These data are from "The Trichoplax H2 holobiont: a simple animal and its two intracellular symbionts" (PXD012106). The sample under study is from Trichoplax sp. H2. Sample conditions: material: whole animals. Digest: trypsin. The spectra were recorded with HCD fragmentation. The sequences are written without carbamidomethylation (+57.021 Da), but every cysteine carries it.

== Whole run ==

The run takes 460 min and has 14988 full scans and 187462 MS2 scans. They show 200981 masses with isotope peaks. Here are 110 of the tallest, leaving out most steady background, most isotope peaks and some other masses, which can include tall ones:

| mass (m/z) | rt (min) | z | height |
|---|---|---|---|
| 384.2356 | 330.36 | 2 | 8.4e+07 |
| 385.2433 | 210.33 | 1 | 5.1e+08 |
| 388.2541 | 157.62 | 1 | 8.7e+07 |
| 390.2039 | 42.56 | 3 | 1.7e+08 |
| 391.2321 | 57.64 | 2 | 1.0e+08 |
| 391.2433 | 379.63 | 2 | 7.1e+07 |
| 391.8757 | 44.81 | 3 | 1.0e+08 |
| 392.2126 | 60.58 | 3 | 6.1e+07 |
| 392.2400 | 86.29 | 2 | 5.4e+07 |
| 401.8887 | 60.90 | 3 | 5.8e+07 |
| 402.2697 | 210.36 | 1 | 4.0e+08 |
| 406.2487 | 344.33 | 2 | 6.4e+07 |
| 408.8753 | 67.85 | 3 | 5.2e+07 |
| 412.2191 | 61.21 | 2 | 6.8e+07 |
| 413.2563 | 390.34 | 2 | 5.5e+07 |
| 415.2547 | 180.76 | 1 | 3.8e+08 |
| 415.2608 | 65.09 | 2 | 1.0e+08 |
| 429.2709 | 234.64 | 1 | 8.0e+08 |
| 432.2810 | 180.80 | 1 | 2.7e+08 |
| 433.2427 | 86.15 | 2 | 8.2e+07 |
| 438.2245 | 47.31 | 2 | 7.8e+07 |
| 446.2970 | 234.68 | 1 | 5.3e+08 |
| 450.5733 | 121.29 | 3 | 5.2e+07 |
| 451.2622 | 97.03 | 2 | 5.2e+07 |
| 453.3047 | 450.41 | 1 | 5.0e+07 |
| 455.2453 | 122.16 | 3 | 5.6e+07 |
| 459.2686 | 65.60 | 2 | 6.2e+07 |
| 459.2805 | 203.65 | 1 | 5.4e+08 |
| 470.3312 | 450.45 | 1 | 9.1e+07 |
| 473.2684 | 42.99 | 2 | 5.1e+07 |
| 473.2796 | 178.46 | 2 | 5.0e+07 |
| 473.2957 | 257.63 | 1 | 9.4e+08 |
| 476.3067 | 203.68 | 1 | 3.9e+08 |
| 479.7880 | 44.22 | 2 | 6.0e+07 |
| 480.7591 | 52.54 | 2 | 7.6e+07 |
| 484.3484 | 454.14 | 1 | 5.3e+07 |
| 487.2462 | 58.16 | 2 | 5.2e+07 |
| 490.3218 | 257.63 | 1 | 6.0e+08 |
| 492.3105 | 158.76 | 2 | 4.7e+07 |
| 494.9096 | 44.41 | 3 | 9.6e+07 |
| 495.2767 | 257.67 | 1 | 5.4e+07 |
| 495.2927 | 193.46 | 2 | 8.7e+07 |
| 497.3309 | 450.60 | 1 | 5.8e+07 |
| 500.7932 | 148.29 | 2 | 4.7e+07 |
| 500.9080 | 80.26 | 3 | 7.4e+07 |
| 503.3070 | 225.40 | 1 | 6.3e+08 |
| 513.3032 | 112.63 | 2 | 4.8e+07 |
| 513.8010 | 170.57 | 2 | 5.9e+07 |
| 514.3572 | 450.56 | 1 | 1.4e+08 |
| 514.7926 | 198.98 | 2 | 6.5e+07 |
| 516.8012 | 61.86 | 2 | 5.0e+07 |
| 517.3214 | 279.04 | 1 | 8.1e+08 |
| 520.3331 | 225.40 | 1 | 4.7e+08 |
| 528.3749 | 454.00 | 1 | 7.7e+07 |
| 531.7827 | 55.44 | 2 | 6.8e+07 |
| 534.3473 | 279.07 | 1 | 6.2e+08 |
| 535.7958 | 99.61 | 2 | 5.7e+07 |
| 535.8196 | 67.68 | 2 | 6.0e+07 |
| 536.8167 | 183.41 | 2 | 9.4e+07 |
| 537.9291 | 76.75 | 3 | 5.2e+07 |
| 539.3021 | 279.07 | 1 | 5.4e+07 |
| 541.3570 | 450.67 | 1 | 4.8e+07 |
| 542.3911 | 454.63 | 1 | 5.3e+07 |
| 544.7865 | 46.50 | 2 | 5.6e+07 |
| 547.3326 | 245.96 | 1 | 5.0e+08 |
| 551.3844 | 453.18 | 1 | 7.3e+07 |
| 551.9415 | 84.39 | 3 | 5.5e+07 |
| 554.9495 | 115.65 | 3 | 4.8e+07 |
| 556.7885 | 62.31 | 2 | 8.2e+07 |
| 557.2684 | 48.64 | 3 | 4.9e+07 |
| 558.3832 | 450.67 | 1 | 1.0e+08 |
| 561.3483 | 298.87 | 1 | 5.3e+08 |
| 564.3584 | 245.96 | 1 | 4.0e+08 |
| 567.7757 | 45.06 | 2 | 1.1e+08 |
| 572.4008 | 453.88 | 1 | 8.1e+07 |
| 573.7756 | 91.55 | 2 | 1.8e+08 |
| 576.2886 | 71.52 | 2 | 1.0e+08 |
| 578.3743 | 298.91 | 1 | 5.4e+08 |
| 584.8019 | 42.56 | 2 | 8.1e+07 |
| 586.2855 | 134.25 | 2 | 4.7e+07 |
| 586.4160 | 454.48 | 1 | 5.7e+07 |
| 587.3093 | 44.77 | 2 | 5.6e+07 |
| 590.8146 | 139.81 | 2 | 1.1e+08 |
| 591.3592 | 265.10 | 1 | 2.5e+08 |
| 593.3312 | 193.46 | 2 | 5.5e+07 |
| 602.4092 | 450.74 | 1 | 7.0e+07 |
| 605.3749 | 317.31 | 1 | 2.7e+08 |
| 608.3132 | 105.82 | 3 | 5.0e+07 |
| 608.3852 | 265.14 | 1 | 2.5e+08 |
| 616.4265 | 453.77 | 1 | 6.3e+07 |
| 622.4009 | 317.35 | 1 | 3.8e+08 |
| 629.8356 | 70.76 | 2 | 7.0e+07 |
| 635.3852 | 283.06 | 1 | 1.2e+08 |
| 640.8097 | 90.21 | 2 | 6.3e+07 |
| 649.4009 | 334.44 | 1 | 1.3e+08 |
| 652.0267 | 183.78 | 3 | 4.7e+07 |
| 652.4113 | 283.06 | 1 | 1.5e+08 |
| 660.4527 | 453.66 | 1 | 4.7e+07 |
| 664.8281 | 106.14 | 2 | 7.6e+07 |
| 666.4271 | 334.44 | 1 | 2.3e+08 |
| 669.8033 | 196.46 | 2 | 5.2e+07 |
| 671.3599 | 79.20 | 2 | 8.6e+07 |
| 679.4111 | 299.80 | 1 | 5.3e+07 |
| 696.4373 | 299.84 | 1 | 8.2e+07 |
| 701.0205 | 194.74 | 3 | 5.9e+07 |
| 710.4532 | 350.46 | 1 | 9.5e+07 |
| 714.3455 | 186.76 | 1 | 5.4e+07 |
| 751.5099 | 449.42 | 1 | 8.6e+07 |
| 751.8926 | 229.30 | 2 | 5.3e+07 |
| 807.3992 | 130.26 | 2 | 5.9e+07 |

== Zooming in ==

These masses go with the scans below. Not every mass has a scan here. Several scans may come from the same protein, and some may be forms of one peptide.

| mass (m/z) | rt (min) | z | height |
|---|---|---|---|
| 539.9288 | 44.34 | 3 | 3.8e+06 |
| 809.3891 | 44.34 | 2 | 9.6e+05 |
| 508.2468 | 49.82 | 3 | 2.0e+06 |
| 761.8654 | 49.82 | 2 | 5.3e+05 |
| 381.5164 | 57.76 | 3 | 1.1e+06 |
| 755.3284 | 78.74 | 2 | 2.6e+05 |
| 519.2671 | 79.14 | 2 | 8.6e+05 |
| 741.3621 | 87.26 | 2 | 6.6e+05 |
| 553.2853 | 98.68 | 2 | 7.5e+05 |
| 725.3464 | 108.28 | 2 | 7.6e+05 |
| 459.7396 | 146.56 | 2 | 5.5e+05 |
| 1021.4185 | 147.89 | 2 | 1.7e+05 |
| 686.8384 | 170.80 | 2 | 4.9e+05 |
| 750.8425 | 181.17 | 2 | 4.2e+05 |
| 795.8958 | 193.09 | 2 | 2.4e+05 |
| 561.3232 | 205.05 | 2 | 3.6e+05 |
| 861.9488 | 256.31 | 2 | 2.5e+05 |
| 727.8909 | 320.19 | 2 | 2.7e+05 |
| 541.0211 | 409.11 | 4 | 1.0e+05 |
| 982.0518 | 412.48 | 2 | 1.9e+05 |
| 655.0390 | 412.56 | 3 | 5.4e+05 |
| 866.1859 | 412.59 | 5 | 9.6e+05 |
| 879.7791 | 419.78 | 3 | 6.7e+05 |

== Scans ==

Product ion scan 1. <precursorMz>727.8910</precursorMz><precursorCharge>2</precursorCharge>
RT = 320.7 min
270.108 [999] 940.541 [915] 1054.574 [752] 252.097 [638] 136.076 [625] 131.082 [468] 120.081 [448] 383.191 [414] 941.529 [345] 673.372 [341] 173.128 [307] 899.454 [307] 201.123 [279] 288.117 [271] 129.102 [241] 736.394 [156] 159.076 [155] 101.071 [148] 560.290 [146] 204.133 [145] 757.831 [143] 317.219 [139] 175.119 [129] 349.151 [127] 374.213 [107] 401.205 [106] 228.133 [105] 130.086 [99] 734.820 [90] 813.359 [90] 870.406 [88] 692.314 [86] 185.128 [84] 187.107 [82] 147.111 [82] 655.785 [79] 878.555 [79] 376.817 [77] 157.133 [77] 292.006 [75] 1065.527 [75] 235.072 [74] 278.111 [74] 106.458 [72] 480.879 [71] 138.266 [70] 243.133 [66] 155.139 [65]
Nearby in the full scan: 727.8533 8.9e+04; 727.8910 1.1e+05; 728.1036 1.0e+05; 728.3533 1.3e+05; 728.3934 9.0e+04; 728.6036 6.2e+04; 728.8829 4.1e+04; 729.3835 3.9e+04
Ranked matches:
1. [Acetyl]-ASSINPAVLWAQR (secure, 99%)
Source protein: CS domain-containing protein (TRIADDRAFT_54888, B3RT99, Trichoplax adhaerens)
Fragment ions: imm(Q) at 101.07, y1 at 175.12, b3-H2O at 270.11, b3 at 288.12, y3 at 374.21, b4-H2O at 383.19, b4 at 401.21, y4 at 560.29, y5 at 673.37, y8 at 940.54, y9 at 1054.57

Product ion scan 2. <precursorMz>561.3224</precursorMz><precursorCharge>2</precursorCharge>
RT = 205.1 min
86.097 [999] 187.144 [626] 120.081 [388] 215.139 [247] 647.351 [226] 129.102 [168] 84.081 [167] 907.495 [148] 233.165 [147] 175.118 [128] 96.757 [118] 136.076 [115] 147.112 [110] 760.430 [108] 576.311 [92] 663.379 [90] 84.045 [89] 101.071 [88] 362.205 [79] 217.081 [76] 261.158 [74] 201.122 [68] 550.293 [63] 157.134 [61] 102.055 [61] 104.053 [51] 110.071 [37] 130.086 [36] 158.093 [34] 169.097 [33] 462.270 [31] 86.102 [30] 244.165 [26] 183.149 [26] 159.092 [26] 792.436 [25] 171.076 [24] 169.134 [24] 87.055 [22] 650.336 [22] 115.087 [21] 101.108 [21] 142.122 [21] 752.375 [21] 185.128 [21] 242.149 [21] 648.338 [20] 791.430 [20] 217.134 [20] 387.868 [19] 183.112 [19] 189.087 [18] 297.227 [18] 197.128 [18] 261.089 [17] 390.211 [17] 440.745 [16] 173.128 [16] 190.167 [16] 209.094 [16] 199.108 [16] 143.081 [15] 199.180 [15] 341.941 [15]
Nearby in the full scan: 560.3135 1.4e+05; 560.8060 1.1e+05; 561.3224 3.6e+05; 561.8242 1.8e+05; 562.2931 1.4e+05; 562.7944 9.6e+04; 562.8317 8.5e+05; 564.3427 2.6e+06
Ranked matches:
1. TIFIAGGPAFK (secure, 99%)
Source protein: Extracellular Endonuclease subunit A domain-containing protein (TRIADDRAFT_58865, B3S3W0, Trichoplax adhaerens)
Fragment ions: imm(K-NH3) at 84.08, imm(L/I) at 86.10, imm(K) at 101.11, imm(F) at 120.08, y1-H2O at 129.10, y1-NH3 at 130.09, y1 at 147.11, internal IA-CO at 157.13, internal PA at 169.10, internal IA at 185.13, a2 at 187.14, b2-H2O at 197.13, b2 at 215.14, internal IF-CO at 233.17, internal IAG at 242.15, internal IF at 261.16, b3 at 362.21, y4 at 462.27, y6 at 576.31, y7 at 647.35, y8 at 760.43, y9 at 907.50

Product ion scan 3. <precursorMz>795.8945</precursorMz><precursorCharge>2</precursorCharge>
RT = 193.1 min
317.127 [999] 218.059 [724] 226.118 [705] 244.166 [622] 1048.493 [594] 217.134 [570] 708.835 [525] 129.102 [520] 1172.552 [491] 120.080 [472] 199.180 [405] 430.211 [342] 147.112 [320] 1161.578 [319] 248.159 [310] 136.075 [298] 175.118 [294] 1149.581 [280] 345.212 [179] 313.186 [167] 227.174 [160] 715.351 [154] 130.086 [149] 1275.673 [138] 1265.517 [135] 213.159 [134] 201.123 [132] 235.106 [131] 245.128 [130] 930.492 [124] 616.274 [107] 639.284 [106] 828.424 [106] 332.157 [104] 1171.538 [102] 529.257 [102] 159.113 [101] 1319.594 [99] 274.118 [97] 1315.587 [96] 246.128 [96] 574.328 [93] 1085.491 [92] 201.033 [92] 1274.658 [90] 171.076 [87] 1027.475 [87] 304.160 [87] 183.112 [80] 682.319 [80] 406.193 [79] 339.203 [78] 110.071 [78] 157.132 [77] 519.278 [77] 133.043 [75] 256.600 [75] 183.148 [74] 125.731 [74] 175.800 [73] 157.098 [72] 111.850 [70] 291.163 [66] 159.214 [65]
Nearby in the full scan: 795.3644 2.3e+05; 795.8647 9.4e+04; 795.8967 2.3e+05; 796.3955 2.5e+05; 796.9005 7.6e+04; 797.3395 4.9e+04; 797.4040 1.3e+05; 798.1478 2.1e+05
Ranked matches:
1. GCVLITCEEALTPK (secure, 99%)
Source protein: NB-ARC domain-containing protein (TRIADDRAFT_59079, B3S4G8, Trichoplax adhaerens)
Fragment ions: y1-H2O at 129.10, y1-NH3 at 130.09, imm(C(cam)) at 133.04, y1 at 147.11, b2 at 218.06, y2 at 244.17, b3 at 317.13, y3 at 345.21, b4 at 430.21, y9 at 1048.49, y10 at 1161.58, y11 at 1274.66

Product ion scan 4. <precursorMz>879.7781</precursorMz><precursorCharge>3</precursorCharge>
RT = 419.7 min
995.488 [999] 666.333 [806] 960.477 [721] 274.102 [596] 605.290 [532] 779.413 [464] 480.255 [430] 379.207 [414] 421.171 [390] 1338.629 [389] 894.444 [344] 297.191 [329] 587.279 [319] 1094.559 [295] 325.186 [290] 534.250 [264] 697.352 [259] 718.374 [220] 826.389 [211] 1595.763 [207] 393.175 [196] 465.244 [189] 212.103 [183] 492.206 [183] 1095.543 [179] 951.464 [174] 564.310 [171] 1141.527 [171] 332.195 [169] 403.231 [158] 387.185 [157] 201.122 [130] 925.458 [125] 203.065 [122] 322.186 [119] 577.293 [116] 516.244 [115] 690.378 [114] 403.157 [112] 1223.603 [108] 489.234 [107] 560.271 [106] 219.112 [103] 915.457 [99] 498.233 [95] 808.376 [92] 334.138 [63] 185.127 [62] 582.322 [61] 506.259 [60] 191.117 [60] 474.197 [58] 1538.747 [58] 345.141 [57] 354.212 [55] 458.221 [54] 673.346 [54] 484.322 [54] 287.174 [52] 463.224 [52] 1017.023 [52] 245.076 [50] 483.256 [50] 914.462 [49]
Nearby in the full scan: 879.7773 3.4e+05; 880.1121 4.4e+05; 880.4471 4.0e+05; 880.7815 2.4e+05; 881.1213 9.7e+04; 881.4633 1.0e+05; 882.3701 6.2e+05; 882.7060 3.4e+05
Ranked matches:
1. SDAFIALPGGIGTVDEVTDIWTGFR (secure, 99%)
Source protein: Cytokinin riboside 5'-monophosphate phosphoribohydrolase (TRIADDRAFT_61856, B3SC66, Trichoplax adhaerens)
Fragment ions: internal IA at 185.13, internal AF-CO at 191.12, internal TV at 201.12, b2 at 203.07, internal PGG at 212.10, internal AF at 219.11, internal DE at 245.08, b3 at 274.10, y2 at 322.19, internal LPGG at 325.19, internal AFI at 332.20, internal DAF at 334.14, y3 at 379.21, a4 at 393.18, b4-H2O at 403.16, internal AFIA at 403.23, b4 at 421.17, y4-NH3 at 463.22, y4 at 480.26, internal PGGIGT at 483.26, a5 at 506.26, b5-H2O at 516.24, b5 at 534.25, a6 at 577.29, b6-H2O at 587.28, b6 at 605.29, y5 at 666.33, a7 at 690.38, b7 at 718.37, y6 at 779.41, y7 at 894.44, y18-H2O++ at 951.46, y18++ at 960.48, y8 at 995.49, y19++ at 1017.02, y9 at 1094.56, y10 at 1223.60, y11 at 1338.63, y13 at 1538.75, y14 at 1595.76

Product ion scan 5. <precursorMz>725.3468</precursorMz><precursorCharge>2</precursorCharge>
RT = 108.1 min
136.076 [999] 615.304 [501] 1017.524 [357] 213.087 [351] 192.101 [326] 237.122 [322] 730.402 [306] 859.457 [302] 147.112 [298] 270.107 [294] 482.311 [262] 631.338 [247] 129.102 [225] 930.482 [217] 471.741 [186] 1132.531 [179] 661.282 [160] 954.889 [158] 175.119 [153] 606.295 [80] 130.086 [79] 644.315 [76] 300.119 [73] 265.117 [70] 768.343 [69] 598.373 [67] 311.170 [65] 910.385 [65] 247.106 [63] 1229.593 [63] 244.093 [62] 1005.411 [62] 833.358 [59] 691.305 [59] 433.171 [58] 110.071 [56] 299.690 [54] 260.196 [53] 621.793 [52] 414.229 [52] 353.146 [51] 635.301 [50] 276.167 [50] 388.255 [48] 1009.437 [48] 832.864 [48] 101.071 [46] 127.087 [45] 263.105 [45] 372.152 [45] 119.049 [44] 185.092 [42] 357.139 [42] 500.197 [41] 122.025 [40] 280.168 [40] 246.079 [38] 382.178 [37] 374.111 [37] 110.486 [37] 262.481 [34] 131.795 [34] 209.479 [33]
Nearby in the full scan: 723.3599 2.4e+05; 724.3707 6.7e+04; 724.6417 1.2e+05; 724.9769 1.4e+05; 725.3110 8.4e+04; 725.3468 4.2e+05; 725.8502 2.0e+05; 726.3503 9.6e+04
Ranked matches:
1. YGPDSAEVNEQIK (secure, 99%)
Source protein: Extracellular Endonuclease subunit A domain-containing protein (TRIADDRAFT_58865, B3S3W0, Trichoplax adhaerens)
Fragment ions: imm(Q) at 101.07, y1-H2O at 129.10, y1-NH3 at 130.09, imm(Y) at 136.08, y1 at 147.11, internal PD-CO at 185.09, internal PD at 213.09, internal NE at 244.09, y2 at 260.20, internal GPD at 270.11, internal PDS at 300.12, internal GPDS at 357.14, internal NEQ at 372.15, y3 at 388.26, b4 at 433.17, internal PDSAE at 500.20, y11-H2O++ at 606.30, y11++ at 615.30, y5 at 631.34, y12-NH3++ at 635.30, y6 at 730.40, y7 at 859.46, y8 at 930.48, y9 at 1017.52, y10 at 1132.53, y11 at 1229.59

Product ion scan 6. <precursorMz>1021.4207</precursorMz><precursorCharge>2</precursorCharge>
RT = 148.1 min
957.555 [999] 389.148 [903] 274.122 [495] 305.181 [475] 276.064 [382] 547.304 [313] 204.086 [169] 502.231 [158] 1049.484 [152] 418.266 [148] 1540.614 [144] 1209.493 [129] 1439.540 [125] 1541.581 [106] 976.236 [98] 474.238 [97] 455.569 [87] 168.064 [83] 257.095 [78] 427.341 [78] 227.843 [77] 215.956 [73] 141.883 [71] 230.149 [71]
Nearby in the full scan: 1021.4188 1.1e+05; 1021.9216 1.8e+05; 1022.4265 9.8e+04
Ranked matches:
1. LCDLTDDCGDNTDEIGTK (secure, 99%)
Source protein: MAM and LDL-receptor class A domain-containing protein 1 (TRIADDRAFT_59472, B3S5T8, Trichoplax adhaerens)
Fragment ions: y2-H2O at 230.15, b2 at 274.12, internal CD at 276.06, y3 at 305.18, b3 at 389.15, y4 at 418.27, a4 at 474.24, b4 at 502.23, y5 at 547.30, y10 at 1049.48, y11 at 1209.49, y13 at 1439.54, y14 at 1540.61

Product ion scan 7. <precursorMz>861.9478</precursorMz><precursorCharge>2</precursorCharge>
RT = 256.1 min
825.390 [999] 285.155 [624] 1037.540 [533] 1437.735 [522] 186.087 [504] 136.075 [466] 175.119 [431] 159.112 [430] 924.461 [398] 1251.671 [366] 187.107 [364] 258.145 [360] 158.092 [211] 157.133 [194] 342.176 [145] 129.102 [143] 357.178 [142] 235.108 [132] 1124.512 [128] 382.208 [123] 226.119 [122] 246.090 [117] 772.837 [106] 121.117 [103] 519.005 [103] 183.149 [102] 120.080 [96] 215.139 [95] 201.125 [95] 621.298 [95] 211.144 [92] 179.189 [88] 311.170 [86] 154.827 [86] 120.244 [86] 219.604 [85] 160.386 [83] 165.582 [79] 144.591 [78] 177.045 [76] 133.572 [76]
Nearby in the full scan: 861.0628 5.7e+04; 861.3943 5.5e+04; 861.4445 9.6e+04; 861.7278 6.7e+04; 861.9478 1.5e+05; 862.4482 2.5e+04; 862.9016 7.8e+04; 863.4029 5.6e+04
Ranked matches:
1. NAVGETIIVPNFYER with an M+1 precursor (secure, 99%)
Source protein: Cytokinin riboside 5'-monophosphate phosphoribohydrolase (TRIADDRAFT_61856, B3SC66, Trichoplax adhaerens)
Fragment ions: imm(F) at 120.08, imm(Y) at 136.08, a2 at 158.09, y1 at 175.12, b2 at 186.09, internal TI at 215.14, b3 at 285.16, internal VPN at 311.17, b4 at 342.18, internal AVGE at 357.18, y6 at 825.39, y7 at 924.46, y8 at 1037.54, y10 at 1251.67, y12 at 1437.74

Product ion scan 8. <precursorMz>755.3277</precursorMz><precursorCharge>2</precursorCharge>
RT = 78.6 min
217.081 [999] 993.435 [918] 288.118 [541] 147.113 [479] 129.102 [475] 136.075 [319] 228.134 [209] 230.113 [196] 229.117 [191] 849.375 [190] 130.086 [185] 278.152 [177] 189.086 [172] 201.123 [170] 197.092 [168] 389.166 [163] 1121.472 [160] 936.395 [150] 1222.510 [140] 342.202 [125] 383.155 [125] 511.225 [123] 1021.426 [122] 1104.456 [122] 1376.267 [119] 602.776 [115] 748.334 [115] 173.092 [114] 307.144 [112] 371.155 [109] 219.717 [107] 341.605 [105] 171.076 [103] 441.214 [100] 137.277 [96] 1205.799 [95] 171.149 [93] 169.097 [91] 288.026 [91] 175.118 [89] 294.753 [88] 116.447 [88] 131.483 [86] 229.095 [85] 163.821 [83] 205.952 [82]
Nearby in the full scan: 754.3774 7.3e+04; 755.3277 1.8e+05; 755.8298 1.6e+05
Ranked matches:
1. TDATQGSTSGYYMK (secure, 99%)
Source protein: MAM and LDL-receptor class A domain-containing protein 1 (TRIADDRAFT_59472, B3S5T8, Trichoplax adhaerens)
Fragment ions: y1-H2O at 129.10, y1-NH3 at 130.09, imm(Y) at 136.08, y1 at 147.11, internal AT at 173.09, a2 at 189.09, b2 at 217.08, internal TQ at 230.11, y2 at 278.15, b3 at 288.12, b4-H2O at 371.16, b4 at 389.17, y3 at 441.21, y11-H2O++ at 602.78, y6 at 748.33, y8 at 936.40, y9 at 993.44, y10-NH3 at 1104.46, y10 at 1121.47

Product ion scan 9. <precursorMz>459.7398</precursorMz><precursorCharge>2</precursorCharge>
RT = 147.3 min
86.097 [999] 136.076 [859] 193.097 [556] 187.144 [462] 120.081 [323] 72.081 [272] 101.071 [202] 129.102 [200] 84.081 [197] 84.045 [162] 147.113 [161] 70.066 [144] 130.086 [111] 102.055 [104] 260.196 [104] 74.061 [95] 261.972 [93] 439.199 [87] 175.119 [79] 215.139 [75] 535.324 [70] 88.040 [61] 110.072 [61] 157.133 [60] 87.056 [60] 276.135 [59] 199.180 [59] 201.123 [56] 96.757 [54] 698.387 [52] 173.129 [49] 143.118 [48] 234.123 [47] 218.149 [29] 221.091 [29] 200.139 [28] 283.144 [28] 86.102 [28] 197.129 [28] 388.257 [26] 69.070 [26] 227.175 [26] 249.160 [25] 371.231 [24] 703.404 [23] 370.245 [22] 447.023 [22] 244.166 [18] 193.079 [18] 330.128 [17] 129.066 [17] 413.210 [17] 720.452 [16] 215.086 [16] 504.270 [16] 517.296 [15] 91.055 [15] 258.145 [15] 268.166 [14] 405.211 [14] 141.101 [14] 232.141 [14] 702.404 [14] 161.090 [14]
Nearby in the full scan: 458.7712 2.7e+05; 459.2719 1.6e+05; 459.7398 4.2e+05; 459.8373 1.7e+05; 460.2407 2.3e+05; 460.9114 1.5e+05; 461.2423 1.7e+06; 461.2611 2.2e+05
Ranked matches:
1. GYYFQIK (probable, 95%)
Source protein: CS domain-containing protein (TRIADDRAFT_54888, B3RT99, Trichoplax adhaerens)
Fragment ions: imm(Q-NH3) at 84.05, imm(K-NH3) at 84.08, imm(L/I) at 86.10, imm(Q) at 101.07, imm(F) at 120.08, y1-H2O at 129.10, y1-NH3 at 130.09, imm(Y) at 136.08, y1 at 147.11, a2 at 193.10, b2 at 221.09, y2 at 260.20, y4++ at 268.17, internal FQ at 276.14, y3-H2O at 370.25, y3-NH3 at 371.23, y3 at 388.26, internal YFQ at 439.20, y4 at 535.32, y5 at 698.39

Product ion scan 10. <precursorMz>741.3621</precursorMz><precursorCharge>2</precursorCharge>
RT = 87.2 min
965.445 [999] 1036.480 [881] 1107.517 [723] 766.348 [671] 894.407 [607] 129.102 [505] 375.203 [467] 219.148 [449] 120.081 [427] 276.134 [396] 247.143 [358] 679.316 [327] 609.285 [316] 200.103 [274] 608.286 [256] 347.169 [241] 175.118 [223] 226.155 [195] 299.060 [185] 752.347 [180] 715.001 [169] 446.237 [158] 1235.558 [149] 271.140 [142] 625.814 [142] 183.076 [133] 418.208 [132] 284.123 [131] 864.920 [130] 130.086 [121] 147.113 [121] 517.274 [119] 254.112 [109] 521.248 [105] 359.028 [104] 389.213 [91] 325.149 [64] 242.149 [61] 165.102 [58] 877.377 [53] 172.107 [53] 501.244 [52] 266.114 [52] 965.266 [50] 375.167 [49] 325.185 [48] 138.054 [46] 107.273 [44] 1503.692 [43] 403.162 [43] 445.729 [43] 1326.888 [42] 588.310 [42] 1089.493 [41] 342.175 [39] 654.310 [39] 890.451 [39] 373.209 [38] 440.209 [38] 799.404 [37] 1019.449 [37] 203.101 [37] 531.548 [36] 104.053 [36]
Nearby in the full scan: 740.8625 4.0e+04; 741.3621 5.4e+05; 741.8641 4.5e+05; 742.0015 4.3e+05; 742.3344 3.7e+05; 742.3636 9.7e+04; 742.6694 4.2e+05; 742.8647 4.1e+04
Ranked matches:
1. VFQAAAQSASCSVR (secure, 99%)
Source protein: MAM and LDL-receptor class A domain-containing protein 1 (TRIADDRAFT_59472, B3S5T8, Trichoplax adhaerens)
Fragment ions: imm(F) at 120.08, internal QA-CO at 172.11, y1 at 175.12, internal QA at 200.10, a2 at 219.15, b2 at 247.14, internal QAA at 271.14, internal FQ at 276.13, internal QAAA at 342.18, internal FQA at 347.17, y7-NH3++ at 375.17, b3 at 375.20, internal FQAA at 418.21, b4 at 446.24, b5 at 517.27, y4 at 521.25, b6 at 588.31, y12-H2O++ at 609.29, y6 at 679.32, y7 at 766.35, y8-NH3 at 877.38, y8 at 894.41, y9 at 965.45, y10-NH3 at 1019.45, y10 at 1036.48, y11 at 1107.52

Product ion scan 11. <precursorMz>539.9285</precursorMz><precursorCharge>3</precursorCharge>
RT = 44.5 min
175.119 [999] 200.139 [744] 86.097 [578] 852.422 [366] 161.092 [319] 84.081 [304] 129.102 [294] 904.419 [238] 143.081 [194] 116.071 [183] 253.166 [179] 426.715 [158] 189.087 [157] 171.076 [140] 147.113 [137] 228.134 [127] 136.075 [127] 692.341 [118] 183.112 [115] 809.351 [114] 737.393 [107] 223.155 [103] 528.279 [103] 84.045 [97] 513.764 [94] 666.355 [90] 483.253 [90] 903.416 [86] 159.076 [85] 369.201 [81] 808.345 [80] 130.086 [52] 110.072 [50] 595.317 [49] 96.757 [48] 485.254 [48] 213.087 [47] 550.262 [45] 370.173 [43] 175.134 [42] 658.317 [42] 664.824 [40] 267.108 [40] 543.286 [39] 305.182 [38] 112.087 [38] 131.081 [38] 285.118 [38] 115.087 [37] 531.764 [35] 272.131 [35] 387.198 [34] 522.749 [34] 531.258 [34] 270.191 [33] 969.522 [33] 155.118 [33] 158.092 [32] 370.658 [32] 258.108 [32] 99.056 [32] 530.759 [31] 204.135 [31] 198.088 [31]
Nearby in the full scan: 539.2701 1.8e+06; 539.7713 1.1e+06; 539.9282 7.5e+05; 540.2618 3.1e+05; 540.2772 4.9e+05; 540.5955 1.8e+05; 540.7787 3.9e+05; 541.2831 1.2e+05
Ranked matches:
1. TSTGGSTGPTIDHTTGK (secure, 99%)
Source protein: MAM and LDL-receptor class A domain-containing protein 1 (TRIADDRAFT_59472, B3S5T8, Trichoplax adhaerens)
Fragment ions: imm(K-NH3) at 84.08, imm(L/I) at 86.10, imm(H) at 110.07, y1-H2O at 129.10, y1-NH3 at 130.09, y1 at 147.11, a2 at 161.09, b2-H2O at 171.08, b2 at 189.09, y2 at 204.14, y3 at 305.18, y9++ at 485.25, y10++ at 513.76, y5 at 543.29, y6 at 658.32, y14++ at 664.82

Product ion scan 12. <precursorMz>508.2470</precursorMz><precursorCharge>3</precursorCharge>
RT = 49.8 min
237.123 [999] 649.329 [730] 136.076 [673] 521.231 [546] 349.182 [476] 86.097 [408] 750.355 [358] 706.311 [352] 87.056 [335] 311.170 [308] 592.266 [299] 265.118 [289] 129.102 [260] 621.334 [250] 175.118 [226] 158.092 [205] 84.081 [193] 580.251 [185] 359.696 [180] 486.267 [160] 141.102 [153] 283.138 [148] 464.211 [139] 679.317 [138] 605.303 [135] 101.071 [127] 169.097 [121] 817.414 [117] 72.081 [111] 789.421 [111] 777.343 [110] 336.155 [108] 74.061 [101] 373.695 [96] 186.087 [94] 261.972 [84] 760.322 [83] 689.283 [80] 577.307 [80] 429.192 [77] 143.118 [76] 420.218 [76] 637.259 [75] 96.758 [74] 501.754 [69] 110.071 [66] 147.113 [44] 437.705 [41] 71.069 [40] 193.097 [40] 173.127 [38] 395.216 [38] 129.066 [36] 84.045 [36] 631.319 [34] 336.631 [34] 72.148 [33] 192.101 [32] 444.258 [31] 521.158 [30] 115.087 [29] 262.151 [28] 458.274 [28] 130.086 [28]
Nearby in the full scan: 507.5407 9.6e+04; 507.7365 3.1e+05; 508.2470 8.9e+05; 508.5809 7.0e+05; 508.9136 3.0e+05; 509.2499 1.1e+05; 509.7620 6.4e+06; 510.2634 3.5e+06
Ranked matches:
1. LRDTYPANAGDSSR (secure, 99%)
Source protein: MAM and LDL-receptor class A domain-containing protein 1 (TRIADDRAFT_59472, B3S5T8, Trichoplax adhaerens)
Fragment ions: imm(T) at 74.06, imm(L/I) at 86.10, imm(N) at 87.06, internal AG-CO at 101.07, internal AG at 129.07, imm(Y) at 136.08, internal PA-CO at 141.10, y1-NH3 at 158.09, internal PA at 169.10, y1 at 175.12, internal AN at 186.09, internal TY-CO at 237.12, y2 at 262.15, internal TY at 265.12, internal PAN at 283.14, y3 at 349.18, b6++ at 373.70, y9-NH3++ at 429.19, y9++ at 437.71, a4 at 458.27, y4 at 464.21, b4 at 486.27, b9++ at 501.75, y5 at 521.23, y6 at 592.27, a5 at 621.33, b5-H2O at 631.32, b5 at 649.33, y7-NH3 at 689.28, y7 at 706.31, y8-NH3 at 760.32, y8 at 777.34, a7 at 789.42, b7 at 817.41

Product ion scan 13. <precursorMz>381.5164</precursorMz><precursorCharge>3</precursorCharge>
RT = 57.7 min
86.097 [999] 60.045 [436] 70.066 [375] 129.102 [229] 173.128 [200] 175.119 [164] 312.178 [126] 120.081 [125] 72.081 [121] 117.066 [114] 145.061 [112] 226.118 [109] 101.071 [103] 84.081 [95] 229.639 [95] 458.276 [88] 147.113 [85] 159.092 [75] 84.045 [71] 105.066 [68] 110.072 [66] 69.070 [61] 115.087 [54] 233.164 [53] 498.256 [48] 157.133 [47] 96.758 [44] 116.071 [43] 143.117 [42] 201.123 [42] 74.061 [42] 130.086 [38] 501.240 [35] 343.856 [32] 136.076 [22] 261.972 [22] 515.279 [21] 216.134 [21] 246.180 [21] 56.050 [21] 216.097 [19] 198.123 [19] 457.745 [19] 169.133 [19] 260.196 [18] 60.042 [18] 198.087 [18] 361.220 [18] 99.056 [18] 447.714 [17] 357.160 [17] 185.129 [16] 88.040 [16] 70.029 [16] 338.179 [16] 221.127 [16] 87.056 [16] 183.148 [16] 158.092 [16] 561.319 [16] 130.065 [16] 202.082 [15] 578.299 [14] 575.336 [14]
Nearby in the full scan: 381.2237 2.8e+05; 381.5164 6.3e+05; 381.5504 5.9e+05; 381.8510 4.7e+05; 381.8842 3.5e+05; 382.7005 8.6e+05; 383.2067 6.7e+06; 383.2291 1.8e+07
Ranked matches: no reliable match

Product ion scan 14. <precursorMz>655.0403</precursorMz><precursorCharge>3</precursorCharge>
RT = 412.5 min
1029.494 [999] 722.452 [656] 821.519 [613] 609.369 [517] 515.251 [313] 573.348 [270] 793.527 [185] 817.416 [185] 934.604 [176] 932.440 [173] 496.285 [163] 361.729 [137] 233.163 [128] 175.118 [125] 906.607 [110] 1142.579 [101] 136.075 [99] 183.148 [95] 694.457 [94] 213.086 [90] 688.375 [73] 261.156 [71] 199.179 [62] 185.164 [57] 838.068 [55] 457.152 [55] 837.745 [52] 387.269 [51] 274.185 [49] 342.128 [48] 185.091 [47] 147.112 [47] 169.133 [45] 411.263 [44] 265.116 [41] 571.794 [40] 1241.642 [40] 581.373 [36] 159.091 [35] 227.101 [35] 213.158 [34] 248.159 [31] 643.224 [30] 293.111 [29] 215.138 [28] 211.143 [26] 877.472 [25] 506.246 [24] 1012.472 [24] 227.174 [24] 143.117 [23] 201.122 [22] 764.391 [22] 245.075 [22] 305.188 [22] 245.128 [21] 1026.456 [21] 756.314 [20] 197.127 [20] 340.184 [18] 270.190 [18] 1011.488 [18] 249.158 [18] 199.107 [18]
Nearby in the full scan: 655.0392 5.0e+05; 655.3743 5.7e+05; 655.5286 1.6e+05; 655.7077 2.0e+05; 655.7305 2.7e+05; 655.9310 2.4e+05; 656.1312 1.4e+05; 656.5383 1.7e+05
Ranked matches:
1. RIPEIIVLPDEDWIVR (secure, 99%)
Source protein: Extracellular Endonuclease subunit A domain-containing protein (TRIADDRAFT_58865, B3S3W0, Trichoplax adhaerens)
Fragment ions: imm(W) at 159.09, y1 at 175.12, internal IP-CO at 183.15, internal PD-CO at 185.09, internal IV-CO at 185.16, internal PE-CO at 199.11, internal II-CO at 199.18, internal IP at 211.14, internal PD at 213.09, internal IV at 213.16, internal PE at 227.10, internal II at 227.17, internal DE at 245.08, b2 at 270.19, y2 at 274.19, b5++ at 305.19, internal IPE at 340.18, internal PDE at 342.13, b6++ at 361.73, y3 at 387.27, b7++ at 411.26, internal PDED at 457.15, b4 at 496.29, y8-H2O++ at 506.25, y8++ at 515.25, y9++ at 571.79, y4 at 573.35, a5 at 581.37, b5 at 609.37, y5 at 688.38, a6 at 694.46, b6 at 722.45, internal PDEDWI at 756.31, a7 at 793.53, y6 at 817.42, b7 at 821.52, a8 at 906.61, y7 at 932.44, b8 at 934.60, y8-H2O at 1011.49, y8-NH3 at 1012.47, y8 at 1029.49, y9 at 1142.58, y10 at 1241.64

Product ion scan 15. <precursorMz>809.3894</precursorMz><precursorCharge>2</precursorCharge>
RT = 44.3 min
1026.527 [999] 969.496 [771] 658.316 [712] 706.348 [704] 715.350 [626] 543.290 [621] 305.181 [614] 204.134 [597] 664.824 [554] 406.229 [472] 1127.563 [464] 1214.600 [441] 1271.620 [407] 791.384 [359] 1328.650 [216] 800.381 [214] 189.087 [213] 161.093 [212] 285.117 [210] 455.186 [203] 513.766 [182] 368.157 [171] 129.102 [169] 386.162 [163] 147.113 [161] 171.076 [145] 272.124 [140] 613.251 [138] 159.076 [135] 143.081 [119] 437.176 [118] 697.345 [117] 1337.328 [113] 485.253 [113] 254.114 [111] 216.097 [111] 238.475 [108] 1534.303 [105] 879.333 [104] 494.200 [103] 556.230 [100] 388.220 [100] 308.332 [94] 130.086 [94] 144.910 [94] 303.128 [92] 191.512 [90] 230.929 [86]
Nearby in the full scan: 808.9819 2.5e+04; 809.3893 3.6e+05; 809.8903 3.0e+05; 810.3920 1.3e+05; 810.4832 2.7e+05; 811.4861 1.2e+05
Same neutral mass as scan 11, at another charge and at about the same time. Shared peaks include that scan's y1, y2, y3, y5, y6, y9++, y10++ and y14++.
Ranked matches:
1. TSTGGSTGPTIDHTTGK (secure, 99%)
Source protein: MAM and LDL-receptor class A domain-containing protein 1 (TRIADDRAFT_59472, B3S5T8, Trichoplax adhaerens)
Fragment ions: y1-H2O at 129.10, y1-NH3 at 130.09, y1 at 147.11, internal TG at 159.08, a2 at 161.09, b2-H2O at 171.08, b2 at 189.09, y2 at 204.13, internal TGG at 216.10, b3-H2O at 272.12, internal STGG at 303.13, y3 at 305.18, b5-H2O at 386.16, y4-H2O at 388.22, y4 at 406.23, internal DHTT at 455.19, y9++ at 485.25, y10++ at 513.77, y5 at 543.29, y6 at 658.32, y14++ at 664.82, y15-H2O++ at 706.35, y15++ at 715.35, precursor-H2O++ at 800.38, y9 at 969.50, y10 at 1026.53, y11 at 1127.56, y12 at 1214.60, y13 at 1271.62, y14 at 1328.65

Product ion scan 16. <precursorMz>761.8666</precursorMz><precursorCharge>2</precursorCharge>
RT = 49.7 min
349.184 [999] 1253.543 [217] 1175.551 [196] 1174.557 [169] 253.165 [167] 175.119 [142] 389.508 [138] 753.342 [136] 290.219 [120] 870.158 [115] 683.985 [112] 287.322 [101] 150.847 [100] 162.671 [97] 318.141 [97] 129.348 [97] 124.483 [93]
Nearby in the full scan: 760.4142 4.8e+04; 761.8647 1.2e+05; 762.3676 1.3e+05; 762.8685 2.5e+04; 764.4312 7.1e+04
Ranked matches:
1. LRDTYPANAGDSSR (uncertain, 60%)
Source protein: MAM and LDL-receptor class A domain-containing protein 1 (TRIADDRAFT_59472, B3S5T8, Trichoplax adhaerens), if the peptide is right
Fragment ions: y1 at 175.12, b2-NH3 at 253.17, y3 at 349.18, precursor-NH3++ at 753.34, b11 at 1174.56, b11 isotope at 1175.55, y12 at 1253.54

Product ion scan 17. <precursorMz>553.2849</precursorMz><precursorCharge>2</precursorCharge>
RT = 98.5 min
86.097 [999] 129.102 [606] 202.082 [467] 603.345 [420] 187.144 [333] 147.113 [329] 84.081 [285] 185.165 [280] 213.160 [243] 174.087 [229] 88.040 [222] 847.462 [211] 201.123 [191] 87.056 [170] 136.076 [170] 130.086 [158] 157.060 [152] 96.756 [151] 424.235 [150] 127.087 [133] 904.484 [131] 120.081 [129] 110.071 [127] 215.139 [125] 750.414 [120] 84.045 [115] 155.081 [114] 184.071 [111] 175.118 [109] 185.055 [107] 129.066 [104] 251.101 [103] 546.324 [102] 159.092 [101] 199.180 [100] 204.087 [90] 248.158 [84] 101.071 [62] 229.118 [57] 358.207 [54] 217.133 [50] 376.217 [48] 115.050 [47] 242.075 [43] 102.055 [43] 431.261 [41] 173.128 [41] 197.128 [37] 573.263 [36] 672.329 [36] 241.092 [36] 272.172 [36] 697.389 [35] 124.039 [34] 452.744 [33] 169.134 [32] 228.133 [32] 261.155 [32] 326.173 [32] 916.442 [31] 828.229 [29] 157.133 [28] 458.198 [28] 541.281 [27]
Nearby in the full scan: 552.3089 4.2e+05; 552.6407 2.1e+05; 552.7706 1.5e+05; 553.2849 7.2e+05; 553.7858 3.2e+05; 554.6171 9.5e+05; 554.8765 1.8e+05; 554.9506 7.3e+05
Ranked matches:
1. NSGPFGGIQTK (secure, 99%)
Source protein: Extracellular Endonuclease subunit A domain-containing protein (TRIADDRAFT_58865, B3S3W0, Trichoplax adhaerens)
Fragment ions: imm(Q-NH3) at 84.05, imm(K-NH3) at 84.08, imm(L/I) at 86.10, a1 at 87.06, imm(Q) at 101.07, internal GG at 115.05, imm(F) at 120.08, internal GP-CO at 127.09, y1-H2O at 129.10, y1-NH3 at 130.09, y1 at 147.11, internal GP at 155.08, a2 at 174.09, b2-H2O at 184.07, b2-NH3 at 185.06, b2 at 202.08, internal GGI at 228.13, b3-H2O at 241.09, b3-NH3 at 242.08, y2 at 248.16, y3-H2O at 358.21, y3 at 376.22, y8++ at 424.24, y9++ at 452.74, y5 at 546.32, y6 at 603.35, y7 at 750.41, y8 at 847.46, y9 at 904.48

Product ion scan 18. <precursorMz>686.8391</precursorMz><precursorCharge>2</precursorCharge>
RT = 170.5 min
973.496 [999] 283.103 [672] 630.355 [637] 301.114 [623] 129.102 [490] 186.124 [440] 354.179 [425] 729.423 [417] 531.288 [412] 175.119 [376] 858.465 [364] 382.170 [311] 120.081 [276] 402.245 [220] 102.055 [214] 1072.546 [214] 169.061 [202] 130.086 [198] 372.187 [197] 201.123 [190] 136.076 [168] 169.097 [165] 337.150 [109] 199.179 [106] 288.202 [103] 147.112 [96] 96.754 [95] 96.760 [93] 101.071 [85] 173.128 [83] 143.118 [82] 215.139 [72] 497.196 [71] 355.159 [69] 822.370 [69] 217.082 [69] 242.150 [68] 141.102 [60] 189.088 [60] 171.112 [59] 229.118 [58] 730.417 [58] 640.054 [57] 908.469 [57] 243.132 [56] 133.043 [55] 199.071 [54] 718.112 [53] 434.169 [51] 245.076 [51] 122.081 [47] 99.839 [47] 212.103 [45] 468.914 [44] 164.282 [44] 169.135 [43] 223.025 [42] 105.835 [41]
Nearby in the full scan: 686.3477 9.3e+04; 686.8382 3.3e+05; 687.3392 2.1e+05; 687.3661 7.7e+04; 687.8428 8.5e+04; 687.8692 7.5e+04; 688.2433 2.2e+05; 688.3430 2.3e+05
Ranked matches:
1. EGNVDEVVENLR (secure, 99%)
Source protein: Extracellular Endonuclease subunit A domain-containing protein (TRIADDRAFT_58865, B3S3W0, Trichoplax adhaerens)
Fragment ions: a1 at 102.06, b2-H2O at 169.06, y1 at 175.12, internal EV-CO at 201.12, internal DE-CO at 217.08, internal EV at 229.12, internal DE at 245.08, b3-H2O at 283.10, y2 at 288.20, b3 at 301.11, b4-H2O at 382.17, y3 at 402.25, b5-H2O at 497.20, y4 at 531.29, y5 at 630.36, y6 at 729.42, y7 at 858.47, y8 at 973.50

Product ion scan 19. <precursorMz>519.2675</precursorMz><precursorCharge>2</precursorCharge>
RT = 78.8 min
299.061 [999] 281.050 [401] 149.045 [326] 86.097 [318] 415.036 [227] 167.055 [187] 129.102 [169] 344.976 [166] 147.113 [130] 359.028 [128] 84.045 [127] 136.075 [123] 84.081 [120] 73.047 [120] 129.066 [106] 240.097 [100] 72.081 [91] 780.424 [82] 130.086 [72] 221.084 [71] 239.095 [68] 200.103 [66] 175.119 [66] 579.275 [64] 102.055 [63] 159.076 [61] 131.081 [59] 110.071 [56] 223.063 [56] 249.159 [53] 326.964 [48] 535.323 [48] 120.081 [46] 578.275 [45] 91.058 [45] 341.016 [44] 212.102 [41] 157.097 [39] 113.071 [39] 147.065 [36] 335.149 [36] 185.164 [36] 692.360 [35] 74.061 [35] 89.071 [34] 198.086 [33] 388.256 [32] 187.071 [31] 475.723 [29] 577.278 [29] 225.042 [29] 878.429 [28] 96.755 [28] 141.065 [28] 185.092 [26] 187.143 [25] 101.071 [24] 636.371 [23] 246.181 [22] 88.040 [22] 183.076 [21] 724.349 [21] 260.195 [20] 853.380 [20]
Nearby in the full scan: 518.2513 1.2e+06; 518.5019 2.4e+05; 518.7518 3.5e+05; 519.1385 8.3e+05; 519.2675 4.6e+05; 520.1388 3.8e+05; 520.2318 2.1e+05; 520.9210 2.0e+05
Ranked matches:
1. EQGSTFGAIK (secure, 99%)
Source protein: MAM and LDL-receptor class A domain-containing protein 1 (TRIADDRAFT_59472, B3S5T8, Trichoplax adhaerens)
Fragment ions: imm(T) at 74.06, imm(E-H2O) at 84.05, imm(K-NH3) at 84.08, imm(L/I) at 86.10, imm(Q) at 101.07, a1 at 102.06, imm(F) at 120.08, y1-H2O at 129.10, y1-NH3 at 130.09, y1 at 147.11, b2-H2O at 240.10, y2 at 260.20, y4 at 388.26, y5 at 535.32, y6 at 636.37, y8 at 780.42

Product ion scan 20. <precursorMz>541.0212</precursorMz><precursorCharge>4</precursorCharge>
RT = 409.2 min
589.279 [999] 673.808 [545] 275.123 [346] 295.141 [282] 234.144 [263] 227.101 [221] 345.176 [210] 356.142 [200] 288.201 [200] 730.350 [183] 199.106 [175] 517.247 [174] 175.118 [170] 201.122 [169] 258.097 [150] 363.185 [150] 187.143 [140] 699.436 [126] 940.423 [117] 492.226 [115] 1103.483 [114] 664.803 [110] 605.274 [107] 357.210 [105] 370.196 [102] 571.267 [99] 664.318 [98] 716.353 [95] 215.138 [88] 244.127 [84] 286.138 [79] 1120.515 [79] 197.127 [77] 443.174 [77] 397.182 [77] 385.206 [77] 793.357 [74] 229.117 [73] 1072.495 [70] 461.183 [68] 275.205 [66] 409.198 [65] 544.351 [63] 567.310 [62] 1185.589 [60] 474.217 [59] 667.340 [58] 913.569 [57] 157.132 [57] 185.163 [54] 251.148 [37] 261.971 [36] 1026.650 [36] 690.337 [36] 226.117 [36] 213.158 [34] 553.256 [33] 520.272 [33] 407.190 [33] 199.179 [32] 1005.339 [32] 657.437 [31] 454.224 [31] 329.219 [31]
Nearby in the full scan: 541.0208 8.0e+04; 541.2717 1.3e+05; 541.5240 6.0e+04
Ranked matches:
1. HHLEFEFYKDIIPEESK (secure, 99%)
Source protein: CS domain-containing protein (TRIADDRAFT_54888, B3RT99, Trichoplax adhaerens)
Fragment ions: internal PE-CO at 199.11, internal DI-CO at 201.12, internal PE at 227.10, internal DI at 229.12, y2 at 234.14, internal KD at 244.13, internal HL at 251.15, b2 at 275.12, y5-H2O++ at 286.14, y5++ at 295.14, y3-H2O at 345.18, internal PEE at 356.14, internal KDI at 357.21, y3 at 363.19, b3-H2O at 370.20, b6++ at 397.18, internal YKD at 407.19, internal PEES at 443.17, y4-H2O at 474.22, y4 at 492.23, b4 at 517.25, internal YKDI at 520.27, y5-H2O at 571.27, y5 at 589.28, b5 at 664.32, b10-H2O++ at 664.80, b10++ at 673.81, b11++ at 730.35, b6 at 793.36, b7 at 940.42, b8 at 1103.48

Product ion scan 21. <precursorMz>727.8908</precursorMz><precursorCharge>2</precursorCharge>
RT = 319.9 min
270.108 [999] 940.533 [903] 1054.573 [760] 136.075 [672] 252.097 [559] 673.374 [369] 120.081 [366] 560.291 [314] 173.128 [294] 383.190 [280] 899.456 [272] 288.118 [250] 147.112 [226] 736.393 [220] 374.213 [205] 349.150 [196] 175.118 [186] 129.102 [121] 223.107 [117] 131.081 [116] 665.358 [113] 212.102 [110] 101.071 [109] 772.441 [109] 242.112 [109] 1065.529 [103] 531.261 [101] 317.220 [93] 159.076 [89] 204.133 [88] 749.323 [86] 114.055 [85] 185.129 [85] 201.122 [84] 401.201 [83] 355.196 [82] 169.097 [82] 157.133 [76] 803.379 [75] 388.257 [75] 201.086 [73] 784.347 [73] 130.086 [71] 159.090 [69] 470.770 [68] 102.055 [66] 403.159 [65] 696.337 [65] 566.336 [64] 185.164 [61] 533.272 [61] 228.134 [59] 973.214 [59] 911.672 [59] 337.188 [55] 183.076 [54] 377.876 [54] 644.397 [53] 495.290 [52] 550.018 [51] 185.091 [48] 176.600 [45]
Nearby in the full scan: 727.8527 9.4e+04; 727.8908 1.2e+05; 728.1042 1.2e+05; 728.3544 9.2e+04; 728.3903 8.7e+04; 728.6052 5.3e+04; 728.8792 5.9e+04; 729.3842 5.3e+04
Same precursor as scan 1. Shared peaks include that scan's b3, b4, y1, y3, y4, y5, y8 and y9.
Ranked matches:
1. [Acetyl]-ASSINPAVLWAQR (secure, 99%)
Source protein: CS domain-containing protein (TRIADDRAFT_54888, B3RT99, Trichoplax adhaerens)
Fragment ions: imm(Q) at 101.07, b1 at 114.06, imm(W) at 159.09, internal PA at 169.10, internal SI-CO at 173.13, y1 at 175.12, b2-H2O at 183.08, b2 at 201.09, internal SI at 201.12, internal NP at 212.10, internal IN at 228.13, b3-H2O at 270.11, b3 at 288.12, y3 at 374.21, b4-H2O at 383.19, b4 at 401.20, y8++ at 470.77, y4 at 560.29, y5 at 673.37, y6 at 772.44, y8 at 940.53, y9 at 1054.57

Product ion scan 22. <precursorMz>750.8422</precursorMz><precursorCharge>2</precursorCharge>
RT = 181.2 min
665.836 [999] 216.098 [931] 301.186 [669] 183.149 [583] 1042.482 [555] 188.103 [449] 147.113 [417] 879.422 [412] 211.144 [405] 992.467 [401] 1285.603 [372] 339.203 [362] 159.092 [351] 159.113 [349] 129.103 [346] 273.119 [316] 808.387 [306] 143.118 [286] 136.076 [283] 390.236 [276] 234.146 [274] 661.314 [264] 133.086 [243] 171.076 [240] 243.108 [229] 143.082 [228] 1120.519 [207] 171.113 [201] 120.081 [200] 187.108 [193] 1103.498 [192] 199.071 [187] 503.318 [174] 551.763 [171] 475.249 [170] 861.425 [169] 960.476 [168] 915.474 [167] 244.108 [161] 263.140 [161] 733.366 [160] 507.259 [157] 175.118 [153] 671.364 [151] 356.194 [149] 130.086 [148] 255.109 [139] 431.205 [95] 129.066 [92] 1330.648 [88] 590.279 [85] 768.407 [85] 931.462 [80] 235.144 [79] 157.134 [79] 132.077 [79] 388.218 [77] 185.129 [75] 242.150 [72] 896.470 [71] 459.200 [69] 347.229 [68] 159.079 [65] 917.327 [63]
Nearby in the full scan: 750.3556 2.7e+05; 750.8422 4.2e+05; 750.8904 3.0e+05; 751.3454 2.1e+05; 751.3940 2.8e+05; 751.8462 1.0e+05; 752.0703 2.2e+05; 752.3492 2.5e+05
Ranked matches:
1. NTGWYAFADSSPGK (secure, 99%)
Source protein: MAM and LDL-receptor class A domain-containing protein 1 (TRIADDRAFT_59472, B3S5T8, Trichoplax adhaerens)
Fragment ions: imm(F) at 120.08, y1-H2O at 129.10, y1-NH3 at 130.09, imm(Y) at 136.08, y1 at 147.11, imm(W) at 159.09, y2-NH3 at 187.11, a2 at 188.10, b2-NH3 at 199.07, b2 at 216.10, internal GW at 244.11, b3-H2O at 255.11, b3 at 273.12, y3 at 301.19, y4 at 388.22, y9-H2O++ at 431.21, b4 at 459.20, y5 at 475.25, y6 at 590.28, y7 at 661.31, y8 at 808.39, y9 at 879.42, y10 at 1042.48

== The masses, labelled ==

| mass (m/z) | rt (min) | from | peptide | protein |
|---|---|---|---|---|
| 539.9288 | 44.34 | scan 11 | TSTGGSTGPTIDHTTGK | MAM and LDL-receptor class A domain-containing protein 1 (B3S5T8) |
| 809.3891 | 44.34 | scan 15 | TSTGGSTGPTIDHTTGK | MAM and LDL-receptor class A domain-containing protein 1 (B3S5T8) |
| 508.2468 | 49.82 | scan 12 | LRDTYPANAGDSSR | MAM and LDL-receptor class A domain-containing protein 1 (B3S5T8) |
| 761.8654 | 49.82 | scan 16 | LRDTYPANAGDSSR (uncertain) | MAM and LDL-receptor class A domain-containing protein 1 (B3S5T8), if the peptide is right |
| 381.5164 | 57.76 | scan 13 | no label | - |
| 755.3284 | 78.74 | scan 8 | TDATQGSTSGYYMK | MAM and LDL-receptor class A domain-containing protein 1 (B3S5T8) |
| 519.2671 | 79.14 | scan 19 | EQGSTFGAIK | MAM and LDL-receptor class A domain-containing protein 1 (B3S5T8) |
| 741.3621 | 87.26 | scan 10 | VFQAAAQSASCSVR | MAM and LDL-receptor class A domain-containing protein 1 (B3S5T8) |
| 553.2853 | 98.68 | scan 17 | NSGPFGGIQTK | Extracellular Endonuclease subunit A domain-containing protein (B3S3W0) |
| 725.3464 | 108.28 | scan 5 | YGPDSAEVNEQIK | Extracellular Endonuclease subunit A domain-containing protein (B3S3W0) |
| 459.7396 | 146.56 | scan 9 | GYYFQIK | CS domain-containing protein (B3RT99) |
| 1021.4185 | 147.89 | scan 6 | LCDLTDDCGDNTDEIGTK | MAM and LDL-receptor class A domain-containing protein 1 (B3S5T8) |
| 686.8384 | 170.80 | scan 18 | EGNVDEVVENLR | Extracellular Endonuclease subunit A domain-containing protein (B3S3W0) |
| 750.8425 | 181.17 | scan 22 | NTGWYAFADSSPGK | MAM and LDL-receptor class A domain-containing protein 1 (B3S5T8) |
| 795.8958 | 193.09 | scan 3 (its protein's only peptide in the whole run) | GCVLITCEEALTPK | NB-ARC domain-containing protein (B3S4G8) (rests on one peptide) |
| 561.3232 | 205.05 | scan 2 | TIFIAGGPAFK | Extracellular Endonuclease subunit A domain-containing protein (B3S3W0) |
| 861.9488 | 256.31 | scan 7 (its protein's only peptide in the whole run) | NAVGETIIVPNFYER with an M+1 precursor | Cytokinin riboside 5'-monophosphate phosphoribohydrolase (B3SC66) (rests on one peptide) |
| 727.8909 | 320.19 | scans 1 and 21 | [Acetyl]-ASSINPAVLWAQR | CS domain-containing protein (B3RT99) |
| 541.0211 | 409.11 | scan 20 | HHLEFEFYKDIIPEESK | CS domain-containing protein (B3RT99) |
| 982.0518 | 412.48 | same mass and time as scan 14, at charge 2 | RIPEIIVLPDEDWIVR | Extracellular Endonuclease subunit A domain-containing protein (B3S3W0) |
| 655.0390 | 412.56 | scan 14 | RIPEIIVLPDEDWIVR | Extracellular Endonuclease subunit A domain-containing protein (B3S3W0) |
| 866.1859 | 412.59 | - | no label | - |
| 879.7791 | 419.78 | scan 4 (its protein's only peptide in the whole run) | SDAFIALPGGIGTVDEVTDIWTGFR | Cytokinin riboside 5'-monophosphate phosphoribohydrolase (B3SC66) (rests on one peptide) |

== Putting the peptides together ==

- Scans 1, 9, 20 and 21: 3 peptides of CS domain-containing protein (TRIADDRAFT_54888, B3RT99, Trichoplax adhaerens). These scans cover residues 2-14, 52-68 and 75-81 of its 144 residues.
- Scans 2, 5, 14, 17 and 18: 5 peptides of Extracellular Endonuclease subunit A domain-containing protein (TRIADDRAFT_58865, B3S3W0, Trichoplax adhaerens). These scans cover residues 281-293, 349-371, 396-411 and 437-447 of its 821 residues.
- Scans 4 and 7: 2 peptides of Cytokinin riboside 5'-monophosphate phosphoribohydrolase (TRIADDRAFT_61856, B3SC66, Trichoplax adhaerens). These scans cover residues 74-88 and 96-120 of its 183 residues.
- Scans 6, 8, 10, 11, 12, 15, 19 and 22: 7 peptides of MAM and LDL-receptor class A domain-containing protein 1 (TRIADDRAFT_59472, B3S5T8, Trichoplax adhaerens). These scans cover residues 4345-4362, 4623-4653, 4825-4862 and 4867-4880 of its 5205 residues. Scan 16 may belong here too.